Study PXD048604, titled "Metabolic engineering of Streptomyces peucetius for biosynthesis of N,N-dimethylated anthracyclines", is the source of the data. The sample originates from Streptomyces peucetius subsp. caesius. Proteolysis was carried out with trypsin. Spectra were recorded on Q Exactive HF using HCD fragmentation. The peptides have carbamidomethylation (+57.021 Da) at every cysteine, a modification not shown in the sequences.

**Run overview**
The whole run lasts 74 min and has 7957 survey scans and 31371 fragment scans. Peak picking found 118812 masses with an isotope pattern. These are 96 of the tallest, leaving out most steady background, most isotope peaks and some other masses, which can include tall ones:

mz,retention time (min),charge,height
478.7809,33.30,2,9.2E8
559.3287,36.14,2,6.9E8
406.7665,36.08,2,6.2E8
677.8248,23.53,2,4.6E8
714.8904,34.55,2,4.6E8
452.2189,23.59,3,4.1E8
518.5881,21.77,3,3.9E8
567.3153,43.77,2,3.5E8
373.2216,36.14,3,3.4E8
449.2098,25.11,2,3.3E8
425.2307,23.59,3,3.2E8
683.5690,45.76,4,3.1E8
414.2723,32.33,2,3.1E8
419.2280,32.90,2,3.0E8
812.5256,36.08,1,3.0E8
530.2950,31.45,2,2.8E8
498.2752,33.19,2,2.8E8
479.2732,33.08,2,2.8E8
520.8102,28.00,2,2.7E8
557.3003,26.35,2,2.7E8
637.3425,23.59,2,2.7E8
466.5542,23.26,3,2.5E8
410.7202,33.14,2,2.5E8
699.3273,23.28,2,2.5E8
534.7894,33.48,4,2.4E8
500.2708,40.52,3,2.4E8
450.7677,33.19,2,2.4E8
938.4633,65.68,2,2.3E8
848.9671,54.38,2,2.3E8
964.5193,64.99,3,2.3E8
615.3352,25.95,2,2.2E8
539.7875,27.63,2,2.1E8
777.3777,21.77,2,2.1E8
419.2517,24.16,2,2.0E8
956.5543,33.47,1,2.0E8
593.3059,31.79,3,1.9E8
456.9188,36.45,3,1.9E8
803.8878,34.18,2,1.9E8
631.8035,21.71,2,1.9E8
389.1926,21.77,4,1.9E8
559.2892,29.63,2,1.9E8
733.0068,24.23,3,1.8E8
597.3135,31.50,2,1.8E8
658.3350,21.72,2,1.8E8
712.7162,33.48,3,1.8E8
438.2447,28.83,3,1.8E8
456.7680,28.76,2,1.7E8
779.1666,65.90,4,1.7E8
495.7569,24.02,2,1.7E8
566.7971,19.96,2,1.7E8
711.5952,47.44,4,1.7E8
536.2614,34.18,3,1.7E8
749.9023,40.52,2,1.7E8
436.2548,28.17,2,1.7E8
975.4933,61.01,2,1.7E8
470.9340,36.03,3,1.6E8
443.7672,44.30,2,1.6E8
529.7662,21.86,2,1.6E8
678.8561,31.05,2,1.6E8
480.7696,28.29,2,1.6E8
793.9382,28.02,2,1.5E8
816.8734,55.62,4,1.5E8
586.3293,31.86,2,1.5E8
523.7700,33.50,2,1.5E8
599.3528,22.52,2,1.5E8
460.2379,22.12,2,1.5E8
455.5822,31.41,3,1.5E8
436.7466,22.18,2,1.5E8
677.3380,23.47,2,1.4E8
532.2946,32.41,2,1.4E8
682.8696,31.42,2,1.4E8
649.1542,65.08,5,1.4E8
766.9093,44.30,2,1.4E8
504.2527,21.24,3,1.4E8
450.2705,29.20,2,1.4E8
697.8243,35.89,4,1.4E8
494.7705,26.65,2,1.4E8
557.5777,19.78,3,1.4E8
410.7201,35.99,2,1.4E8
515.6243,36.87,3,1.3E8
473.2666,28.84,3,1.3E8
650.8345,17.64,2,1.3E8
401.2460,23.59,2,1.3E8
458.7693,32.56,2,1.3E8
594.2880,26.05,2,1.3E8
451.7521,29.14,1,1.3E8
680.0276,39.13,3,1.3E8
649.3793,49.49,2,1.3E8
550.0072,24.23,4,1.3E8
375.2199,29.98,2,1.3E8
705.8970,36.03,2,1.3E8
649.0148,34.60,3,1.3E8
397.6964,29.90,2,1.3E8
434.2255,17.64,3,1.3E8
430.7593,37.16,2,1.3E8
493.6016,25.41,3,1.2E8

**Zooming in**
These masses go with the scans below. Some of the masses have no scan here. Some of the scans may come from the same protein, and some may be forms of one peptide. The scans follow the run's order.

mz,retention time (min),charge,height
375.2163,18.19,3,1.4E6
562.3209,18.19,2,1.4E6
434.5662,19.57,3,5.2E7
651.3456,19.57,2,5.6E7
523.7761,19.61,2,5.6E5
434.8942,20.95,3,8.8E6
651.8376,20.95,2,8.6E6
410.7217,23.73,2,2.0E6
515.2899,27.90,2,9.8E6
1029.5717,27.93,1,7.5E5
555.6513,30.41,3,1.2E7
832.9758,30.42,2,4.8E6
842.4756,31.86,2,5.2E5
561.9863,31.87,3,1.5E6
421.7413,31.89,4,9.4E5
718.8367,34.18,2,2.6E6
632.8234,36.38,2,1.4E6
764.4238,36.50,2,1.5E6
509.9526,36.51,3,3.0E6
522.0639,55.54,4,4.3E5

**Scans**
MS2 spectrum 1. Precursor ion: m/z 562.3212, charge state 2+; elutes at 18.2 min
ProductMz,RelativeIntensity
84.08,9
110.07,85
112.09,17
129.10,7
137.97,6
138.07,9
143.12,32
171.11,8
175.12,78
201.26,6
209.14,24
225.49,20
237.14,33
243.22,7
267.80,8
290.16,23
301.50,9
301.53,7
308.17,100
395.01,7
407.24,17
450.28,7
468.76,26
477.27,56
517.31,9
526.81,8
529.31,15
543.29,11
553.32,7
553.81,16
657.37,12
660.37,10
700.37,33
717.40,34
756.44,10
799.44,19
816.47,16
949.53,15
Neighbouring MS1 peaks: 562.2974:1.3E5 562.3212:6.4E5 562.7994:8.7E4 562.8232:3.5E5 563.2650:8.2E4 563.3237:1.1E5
Proposed sequence: AVHVAESVRR (confidence 99%)
From: MoxR family ATPase (OGH68_09145, A0ABY6I7C0)
Interpreted peaks:
  175.12 y(1)
  717.40 y(6)
  816.47 y(7)
  477.27 y(8)++
  171.11 b(2)
  308.17 b(3)
  407.24 b(4)
  949.53 b(9)
  700.37 y(6)-NH3
  799.44 y(7)-NH3
  468.76 y(8)-NH3++
  290.16 b(3)-H2O
  143.12 a(2)
  553.32 prec-H2O++
  553.81 prec-NH3++
  209.14 internal-VH-CO
  237.14 internal-VH
  110.07 H immonium
  112.09 R-NH3 immonium

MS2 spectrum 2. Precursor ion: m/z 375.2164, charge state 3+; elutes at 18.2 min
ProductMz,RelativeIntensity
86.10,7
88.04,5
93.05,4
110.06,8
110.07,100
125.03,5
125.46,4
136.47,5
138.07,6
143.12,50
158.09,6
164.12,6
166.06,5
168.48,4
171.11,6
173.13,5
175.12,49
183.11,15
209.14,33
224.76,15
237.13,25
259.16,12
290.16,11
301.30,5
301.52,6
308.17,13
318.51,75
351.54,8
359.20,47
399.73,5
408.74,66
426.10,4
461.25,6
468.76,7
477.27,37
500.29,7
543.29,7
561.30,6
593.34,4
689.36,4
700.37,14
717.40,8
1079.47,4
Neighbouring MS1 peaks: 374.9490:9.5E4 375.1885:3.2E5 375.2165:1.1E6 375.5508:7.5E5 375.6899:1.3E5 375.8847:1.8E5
Same neutral mass as scan 1, in a different charge state and at about the same time. The peaks in common include that scan's b(2), b(3), y(1), y(6) and y(8)++.
Proposed sequence: AVHVAESVRR (confidence 99%)
From: MoxR family ATPase (OGH68_09145, A0ABY6I7C0)
Interpreted peaks:
  175.12 y(1)
  259.16 y(4)++
  717.40 y(6)
  359.20 y(6)++
  408.74 y(7)++
  477.27 y(8)++
  318.51 y(8)+++
  351.54 y(9)+++
  171.11 b(2)
  308.17 b(3)
  158.09 y(1)-NH3
  500.29 y(4)-NH3
  700.37 y(6)-NH3
  399.73 y(7)-H2O++
  468.76 y(8)-NH3++
  290.16 b(3)-H2O
  143.12 a(2)
  209.14 internal-VH-CO
  237.13 internal-VH
  110.07 H immonium

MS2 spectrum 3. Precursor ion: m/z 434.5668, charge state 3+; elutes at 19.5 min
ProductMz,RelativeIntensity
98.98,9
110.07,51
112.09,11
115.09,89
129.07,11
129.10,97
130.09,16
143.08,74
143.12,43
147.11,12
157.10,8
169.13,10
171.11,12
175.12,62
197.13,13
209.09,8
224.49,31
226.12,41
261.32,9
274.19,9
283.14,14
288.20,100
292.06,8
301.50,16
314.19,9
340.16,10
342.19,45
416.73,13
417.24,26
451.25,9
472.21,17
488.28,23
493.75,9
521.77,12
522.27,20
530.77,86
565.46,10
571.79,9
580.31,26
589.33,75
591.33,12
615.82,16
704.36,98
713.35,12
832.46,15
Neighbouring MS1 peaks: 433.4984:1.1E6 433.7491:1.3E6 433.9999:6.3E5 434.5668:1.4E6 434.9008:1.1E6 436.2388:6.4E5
Proposed sequence: AAVGGNKDTAEIR (confidence 99%)
Interpreted peaks:
  175.12 y(1)
  288.20 y(2)
  488.28 y(4)
  589.33 y(5)
  704.36 y(6)
  832.46 y(7)
  416.73 y(7)++
  530.77 y(10)++
  580.31 y(11)++
  615.82 y(12)++
  143.08 b(2)
  713.35 b(8)
  493.75 y(9)-NH3++
  521.77 y(10)-H2O++
  522.27 y(10)-NH3++
  571.79 y(11)-NH3++
  115.09 a(2)
  129.10 internal-VG-CO
  143.12 internal-AV-CO
  157.10 internal-VG
  171.11 internal-AV
  112.09 R-NH3 immonium

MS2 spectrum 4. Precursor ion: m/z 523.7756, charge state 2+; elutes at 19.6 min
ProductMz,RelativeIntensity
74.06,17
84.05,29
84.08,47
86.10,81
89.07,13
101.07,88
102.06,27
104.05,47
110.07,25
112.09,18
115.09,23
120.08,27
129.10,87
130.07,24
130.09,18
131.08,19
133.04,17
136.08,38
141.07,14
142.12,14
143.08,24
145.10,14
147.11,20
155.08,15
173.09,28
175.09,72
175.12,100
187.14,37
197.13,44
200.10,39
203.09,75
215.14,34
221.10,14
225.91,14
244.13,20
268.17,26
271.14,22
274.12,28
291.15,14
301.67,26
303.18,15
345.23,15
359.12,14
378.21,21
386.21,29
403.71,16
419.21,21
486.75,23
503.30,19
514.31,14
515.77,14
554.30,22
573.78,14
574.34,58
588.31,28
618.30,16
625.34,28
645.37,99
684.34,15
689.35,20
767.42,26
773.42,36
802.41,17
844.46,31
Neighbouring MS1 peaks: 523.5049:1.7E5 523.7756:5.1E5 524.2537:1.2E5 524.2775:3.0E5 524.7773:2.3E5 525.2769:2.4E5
Proposed sequence: MAAQAATVQR (confidence 99%)
Interpreted peaks:
  175.12 y(1)
  303.18 y(2)
  503.30 y(4)
  574.34 y(5)
  645.37 y(6)
  773.42 y(7)
  844.46 y(8)
  203.09 b(2)
  274.12 b(3)
  378.21 y(7)-H2O++
  175.09 a(2)
  244.13 internal-AAT
  271.14 internal-AAQ
  74.06 T immonium
  84.05 Q-NH3 immonium
  101.07 Q immonium
  104.05 M immonium
  112.09 R-NH3 immonium

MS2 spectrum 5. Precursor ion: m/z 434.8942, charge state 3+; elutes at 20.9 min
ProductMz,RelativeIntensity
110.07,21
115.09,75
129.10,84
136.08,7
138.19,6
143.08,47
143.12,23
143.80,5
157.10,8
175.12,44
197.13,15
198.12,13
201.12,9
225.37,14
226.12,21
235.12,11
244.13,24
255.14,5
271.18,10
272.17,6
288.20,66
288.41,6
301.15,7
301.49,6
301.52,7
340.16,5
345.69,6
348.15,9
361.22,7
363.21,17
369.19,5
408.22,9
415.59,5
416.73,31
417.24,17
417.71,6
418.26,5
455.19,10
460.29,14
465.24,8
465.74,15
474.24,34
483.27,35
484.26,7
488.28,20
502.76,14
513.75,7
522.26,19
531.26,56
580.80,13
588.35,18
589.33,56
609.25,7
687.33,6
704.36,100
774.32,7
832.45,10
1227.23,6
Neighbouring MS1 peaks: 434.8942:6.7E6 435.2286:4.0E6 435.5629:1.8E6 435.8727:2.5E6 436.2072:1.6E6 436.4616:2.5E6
Relative to scan 3, this peptide measures about 0.98 Da heavier. Recurring here: scan 3's b(2), y(1), y(2), y(4), y(5), y(6), y(7) and y(7)++. Moved by the same mass, divided by the ion's charge: scan 3's y(10)++ to 531.26, y(11)++ to 580.80.
Proposed sequence: AAVGGN(deam)KDTAEIR (confidence 99%)
Interpreted peaks:
  175.12 y(1)
  288.20 y(2)
  417.24 y(3)
  488.28 y(4)
  589.33 y(5)
  704.36 y(6)
  832.45 y(7)
  416.73 y(7)++
  474.24 y(8)++
  502.76 y(9)++
  531.26 y(10)++
  580.80 y(11)++
  143.08 b(2)
  271.18 y(2)-NH3
  687.33 y(6)-NH3
  408.22 y(7)-NH3++
  465.24 y(8)-H2O++
  522.26 y(10)-H2O++
  115.09 a(2)
  129.10 internal-VG-CO
  157.10 internal-VG
  244.13 internal-N(deam)K
  301.15 internal-GN(deam)K

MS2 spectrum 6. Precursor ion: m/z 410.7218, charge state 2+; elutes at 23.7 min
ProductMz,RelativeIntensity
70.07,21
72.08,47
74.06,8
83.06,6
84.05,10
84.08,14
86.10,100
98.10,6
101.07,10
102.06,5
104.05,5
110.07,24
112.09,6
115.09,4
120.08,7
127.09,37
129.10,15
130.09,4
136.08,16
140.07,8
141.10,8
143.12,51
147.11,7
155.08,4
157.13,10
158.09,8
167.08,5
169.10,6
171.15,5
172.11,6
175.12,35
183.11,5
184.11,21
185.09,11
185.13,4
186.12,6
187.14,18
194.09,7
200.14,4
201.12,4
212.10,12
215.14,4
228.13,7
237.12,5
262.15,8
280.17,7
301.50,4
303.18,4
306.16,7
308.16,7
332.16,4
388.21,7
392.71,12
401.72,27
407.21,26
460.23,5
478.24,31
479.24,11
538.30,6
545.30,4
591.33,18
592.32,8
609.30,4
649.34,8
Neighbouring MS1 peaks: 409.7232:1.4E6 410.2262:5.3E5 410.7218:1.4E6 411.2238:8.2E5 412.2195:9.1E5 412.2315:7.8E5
Proposed sequence: QTLATMR (confidence 99%)
Interpreted peaks:
  175.12 y(1)
  306.16 y(2)
  407.21 y(3)
  478.24 y(4)
  591.33 y(5)
  158.09 y(1)-NH3
  460.23 y(4)-H2O
  212.10 b(2)-H2O
  101.07 a(1)
  401.72 prec-H2O++
  74.06 T immonium
  84.05 Q-NH3 immonium
  86.10 L/I immonium
  104.05 M immonium
  112.09 R-NH3 immonium

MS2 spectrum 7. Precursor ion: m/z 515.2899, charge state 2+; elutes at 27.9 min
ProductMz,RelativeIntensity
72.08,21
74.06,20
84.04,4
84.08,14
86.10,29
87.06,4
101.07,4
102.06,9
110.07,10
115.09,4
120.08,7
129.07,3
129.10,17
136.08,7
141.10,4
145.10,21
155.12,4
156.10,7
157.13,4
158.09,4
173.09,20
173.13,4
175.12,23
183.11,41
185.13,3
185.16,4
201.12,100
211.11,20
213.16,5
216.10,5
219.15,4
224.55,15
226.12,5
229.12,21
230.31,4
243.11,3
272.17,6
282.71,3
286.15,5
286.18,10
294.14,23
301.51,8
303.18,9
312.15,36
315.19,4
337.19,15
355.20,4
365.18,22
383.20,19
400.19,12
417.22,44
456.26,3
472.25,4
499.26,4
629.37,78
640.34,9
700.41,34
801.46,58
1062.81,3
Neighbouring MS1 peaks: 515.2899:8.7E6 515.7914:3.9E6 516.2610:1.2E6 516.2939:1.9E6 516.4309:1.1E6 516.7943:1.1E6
Proposed sequence: EVTALVNQR (confidence 99%)
Interpreted peaks:
  175.12 y(1)
  303.18 y(2)
  417.22 y(3)
  629.37 y(5)
  315.19 y(5)++
  700.41 y(6)
  801.46 y(7)
  229.12 b(2)
  158.09 y(1)-NH3
  400.19 y(3)-NH3
  499.26 y(4)-NH3
  211.11 b(2)-H2O
  312.15 b(3)-H2O
  383.20 b(4)-H2O
  102.06 a(1)
  201.12 a(2)
  145.10 internal-TA-CO
  157.13 internal-AL-CO
  173.09 internal-TA
  185.13 internal-AL
  185.16 internal-LV-CO
  213.16 internal-LV
  243.11 internal-NQ
  286.18 internal-TAL
  72.08 V immonium
  74.06 T immonium
  84.04 E-H2O immonium
  86.10 L/I immonium
  87.06 N immonium
  101.07 Q immonium

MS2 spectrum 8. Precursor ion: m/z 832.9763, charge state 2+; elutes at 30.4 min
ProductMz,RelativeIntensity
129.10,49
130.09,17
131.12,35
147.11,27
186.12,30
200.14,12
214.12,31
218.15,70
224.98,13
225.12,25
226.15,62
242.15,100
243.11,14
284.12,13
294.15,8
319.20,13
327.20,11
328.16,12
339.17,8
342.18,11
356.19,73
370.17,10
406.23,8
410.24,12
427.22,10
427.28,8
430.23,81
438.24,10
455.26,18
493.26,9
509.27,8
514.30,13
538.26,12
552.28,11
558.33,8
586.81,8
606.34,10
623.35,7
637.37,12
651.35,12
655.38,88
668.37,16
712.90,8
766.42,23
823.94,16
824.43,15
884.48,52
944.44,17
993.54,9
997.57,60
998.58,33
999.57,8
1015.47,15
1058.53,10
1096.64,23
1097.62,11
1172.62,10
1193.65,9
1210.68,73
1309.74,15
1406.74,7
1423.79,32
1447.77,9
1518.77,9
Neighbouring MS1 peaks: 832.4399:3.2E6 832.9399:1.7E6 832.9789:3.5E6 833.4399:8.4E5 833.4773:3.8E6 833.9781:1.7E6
Proposed sequence: LQNVNVITQPKPDAK (confidence 99%)
Interpreted peaks:
  147.11 y(1)
  218.15 y(2)
  430.23 y(4)
  558.33 y(5)
  655.38 y(6)
  884.48 y(8)
  997.57 y(9)
  1096.64 y(10)
  1210.68 y(11)
  1309.74 y(12)
  1423.79 y(13)
  242.15 b(2)
  356.19 b(3)
  455.26 b(4)
  668.37 b(6)
  129.10 y(1)-H2O
  130.09 y(1)-NH3
  200.14 y(2)-H2O
  637.37 y(6)-H2O
  1193.65 y(11)-NH3
  225.12 b(2)-NH3
  339.17 b(3)-NH3
  438.24 b(4)-NH3
  552.28 b(5)-NH3
  651.35 b(6)-NH3
  993.54 b(9)-NH3
  186.12 internal-NV-CO
  214.12 internal-NV
  226.15 internal-PK
  243.11 internal-QN
  284.12 internal-PDA
  327.20 internal-NVI
  328.16 internal-NVN
  342.18 internal-QNV
  509.27 internal-PKPDA
Likely co-fragmented peptide: LKDRDMGIELSSTAK/2 at m/z 832.44, with y(3) 319.20, y(4) 406.23, y(5) 493.26, b(9) 1058.53

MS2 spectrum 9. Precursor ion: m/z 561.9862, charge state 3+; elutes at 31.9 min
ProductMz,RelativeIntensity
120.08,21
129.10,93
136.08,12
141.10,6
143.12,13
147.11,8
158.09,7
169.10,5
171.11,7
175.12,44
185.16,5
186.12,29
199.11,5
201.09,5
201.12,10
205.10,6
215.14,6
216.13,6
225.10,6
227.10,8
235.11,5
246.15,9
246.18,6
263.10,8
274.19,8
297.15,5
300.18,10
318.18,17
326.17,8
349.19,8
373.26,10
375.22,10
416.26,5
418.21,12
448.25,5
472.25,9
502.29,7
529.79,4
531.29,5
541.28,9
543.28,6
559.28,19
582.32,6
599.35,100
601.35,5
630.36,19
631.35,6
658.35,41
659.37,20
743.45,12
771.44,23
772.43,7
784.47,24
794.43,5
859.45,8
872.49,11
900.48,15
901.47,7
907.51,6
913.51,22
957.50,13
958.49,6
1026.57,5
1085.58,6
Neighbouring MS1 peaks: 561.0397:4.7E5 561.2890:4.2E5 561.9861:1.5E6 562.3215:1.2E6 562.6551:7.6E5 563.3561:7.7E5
Proposed sequence: RSVESVIEGKPEVVR (confidence 99%)
From: MoxR family ATPase (OGH68_09145, A0ABY6I7C0)
Interpreted peaks:
  175.12 y(1)
  274.19 y(2)
  373.26 y(3)
  599.35 y(5)
  300.18 y(5)++
  784.47 y(7)
  913.51 y(8)
  472.25 b(4)
  559.28 b(5)
  658.35 b(6)
  771.44 b(7)
  900.48 b(8)
  957.50 b(9)
  158.09 y(1)-NH3
  541.28 b(5)-H2O
  531.29 a(5)
  630.36 a(6)
  872.49 a(8)
  186.12 internal-GK
  199.11 internal-PE-CO
  227.10 internal-PE
  326.17 internal-PEV

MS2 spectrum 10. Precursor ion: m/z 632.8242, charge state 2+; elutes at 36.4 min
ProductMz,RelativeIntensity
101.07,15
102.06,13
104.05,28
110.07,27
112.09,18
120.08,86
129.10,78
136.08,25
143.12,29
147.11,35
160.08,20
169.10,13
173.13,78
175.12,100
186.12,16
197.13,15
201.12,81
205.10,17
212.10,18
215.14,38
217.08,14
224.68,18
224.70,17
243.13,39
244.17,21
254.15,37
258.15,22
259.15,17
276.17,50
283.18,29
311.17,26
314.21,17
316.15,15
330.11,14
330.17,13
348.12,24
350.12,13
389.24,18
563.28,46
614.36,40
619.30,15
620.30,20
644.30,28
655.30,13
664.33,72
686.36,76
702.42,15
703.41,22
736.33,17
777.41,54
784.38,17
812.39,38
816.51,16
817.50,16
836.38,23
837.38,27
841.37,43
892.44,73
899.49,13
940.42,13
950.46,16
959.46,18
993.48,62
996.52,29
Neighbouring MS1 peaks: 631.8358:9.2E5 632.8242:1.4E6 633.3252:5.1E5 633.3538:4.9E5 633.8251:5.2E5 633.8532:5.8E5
Proposed sequence: ASLTDLTTTADR (confidence 99%)
From: MoxR family ATPase (OGH68_09145, A0ABY6I7C0)
Interpreted peaks:
  175.12 y(1)
  563.28 y(5)
  664.33 y(6)
  777.41 y(7)
  892.44 y(8)
  993.48 y(9)
  254.15 b(3)-H2O
  244.17 a(3)
  330.17 internal-LTD
  112.09 R-NH3 immonium

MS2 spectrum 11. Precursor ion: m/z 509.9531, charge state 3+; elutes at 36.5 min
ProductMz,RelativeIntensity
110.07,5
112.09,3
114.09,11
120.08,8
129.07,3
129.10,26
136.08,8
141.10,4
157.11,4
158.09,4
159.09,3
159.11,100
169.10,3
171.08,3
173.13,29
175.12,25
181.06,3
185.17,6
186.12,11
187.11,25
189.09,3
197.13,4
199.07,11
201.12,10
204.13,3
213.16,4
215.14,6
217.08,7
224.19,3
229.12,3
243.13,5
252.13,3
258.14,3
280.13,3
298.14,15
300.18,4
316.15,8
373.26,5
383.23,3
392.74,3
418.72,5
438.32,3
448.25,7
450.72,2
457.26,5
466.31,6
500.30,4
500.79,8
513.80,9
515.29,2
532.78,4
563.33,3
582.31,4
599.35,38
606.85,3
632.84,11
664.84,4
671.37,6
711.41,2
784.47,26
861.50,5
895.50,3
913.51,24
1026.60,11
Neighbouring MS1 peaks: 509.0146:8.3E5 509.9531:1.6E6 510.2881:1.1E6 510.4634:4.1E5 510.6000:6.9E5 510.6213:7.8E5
Against scan 9, the neutral mass is about 156.10 Da lighter. Shared peaks include scan 9's y(1), y(3), y(5), y(7) and y(8). Moved by the same mass: scan 9's b(4) to 316.15 (b(3) here).
Proposed sequence: SVESVIEGKPEVVR (confidence 99%)
From: MoxR family ATPase (OGH68_09145, A0ABY6I7C0)
Interpreted peaks:
  175.12 y(1)
  373.26 y(3)
  599.35 y(5)
  784.47 y(7)
  392.74 y(7)++
  913.51 y(8)
  457.26 y(8)++
  1026.60 y(9)
  513.80 y(9)++
  563.33 y(10)++
  606.85 y(11)++
  671.37 y(12)++
  187.11 b(2)
  316.15 b(3)
  157.11 y(1)-H2O
  158.09 y(1)-NH3
  895.50 y(8)-H2O
  448.25 y(8)-H2O++
  169.10 b(2)-H2O
  298.14 b(3)-H2O
  159.11 a(2)
  185.17 internal-VI-CO
  186.12 internal-GK
  189.09 internal-ES-CO
  199.07 internal-ES-H2O
  201.12 internal-VE-CO
  213.16 internal-VI
  215.14 internal-IE-CO
  217.08 internal-ES
  229.12 internal-VE
  243.13 internal-IE
  112.09 R-NH3 immonium

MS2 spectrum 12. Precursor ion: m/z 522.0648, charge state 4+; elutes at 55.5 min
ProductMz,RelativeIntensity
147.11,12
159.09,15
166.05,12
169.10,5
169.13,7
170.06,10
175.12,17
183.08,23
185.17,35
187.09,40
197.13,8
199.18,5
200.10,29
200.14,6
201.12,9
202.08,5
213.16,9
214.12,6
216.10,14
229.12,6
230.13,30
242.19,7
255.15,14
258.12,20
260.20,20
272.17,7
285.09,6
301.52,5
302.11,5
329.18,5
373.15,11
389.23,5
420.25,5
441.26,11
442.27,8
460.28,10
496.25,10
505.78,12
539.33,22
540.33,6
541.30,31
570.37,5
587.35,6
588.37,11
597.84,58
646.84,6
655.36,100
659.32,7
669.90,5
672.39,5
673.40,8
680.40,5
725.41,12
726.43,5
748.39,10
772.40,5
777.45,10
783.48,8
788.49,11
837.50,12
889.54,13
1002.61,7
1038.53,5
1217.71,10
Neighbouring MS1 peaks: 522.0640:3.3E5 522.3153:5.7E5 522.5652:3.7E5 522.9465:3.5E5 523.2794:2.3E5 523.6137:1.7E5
Proposed sequence: AQLVNTLKSQLTSLKAELK (confidence 99%)
Interpreted peaks:
  147.11 y(1)
  260.20 y(2)
  389.23 y(3)
  460.28 y(4)
  588.37 y(5)
  788.49 y(7)
  889.54 y(8)
  1002.61 y(9)
  1217.71 y(11)
  673.40 y(12)++
  837.50 y(15)++
  200.10 b(2)
  242.19 y(2)-H2O
  442.27 y(4)-H2O
  570.37 y(5)-H2O
  183.08 b(2)-NH3
  329.18 internal-NTL

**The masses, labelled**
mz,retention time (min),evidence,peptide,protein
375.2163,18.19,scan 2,AVHVAESVRR,MoxR family ATPase (A0ABY6I7C0)
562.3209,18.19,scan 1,AVHVAESVRR,MoxR family ATPase (A0ABY6I7C0)
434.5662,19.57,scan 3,AAVGGNKDTAEIR,-
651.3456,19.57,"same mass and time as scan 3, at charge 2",AAVGGNKDTAEIR,-
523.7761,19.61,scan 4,MAAQAATVQR,-
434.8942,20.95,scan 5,AAVGGN(deam)KDTAEIR,-
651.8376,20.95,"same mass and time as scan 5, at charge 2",AAVGGN(deam)KDTAEIR,-
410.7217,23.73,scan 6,QTLATMR,-
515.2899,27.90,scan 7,EVTALVNQR,-
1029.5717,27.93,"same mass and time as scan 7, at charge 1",EVTALVNQR,-
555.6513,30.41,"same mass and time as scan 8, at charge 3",LQNVNVITQPKPDAK,-
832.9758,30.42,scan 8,LQNVNVITQPKPDAK,-
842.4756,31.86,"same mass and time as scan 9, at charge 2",RSVESVIEGKPEVVR,MoxR family ATPase (A0ABY6I7C0)
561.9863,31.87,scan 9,RSVESVIEGKPEVVR,MoxR family ATPase (A0ABY6I7C0)
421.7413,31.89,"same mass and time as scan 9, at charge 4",RSVESVIEGKPEVVR,MoxR family ATPase (A0ABY6I7C0)
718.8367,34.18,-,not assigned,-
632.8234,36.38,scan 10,ASLTDLTTTADR,MoxR family ATPase (A0ABY6I7C0)
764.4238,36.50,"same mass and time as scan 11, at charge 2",SVESVIEGKPEVVR,MoxR family ATPase (A0ABY6I7C0)
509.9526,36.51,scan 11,SVESVIEGKPEVVR,MoxR family ATPase (A0ABY6I7C0)
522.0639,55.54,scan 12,AQLVNTLKSQLTSLKAELK,-

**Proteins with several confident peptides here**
- Scans 1, 2, 9, 10 and 11: 4 peptides of MoxR family ATPase (OGH68_09145, A0ABY6I7C0). These scans cover residues 8-19, 22-36 and 223-232 of its 348 residues.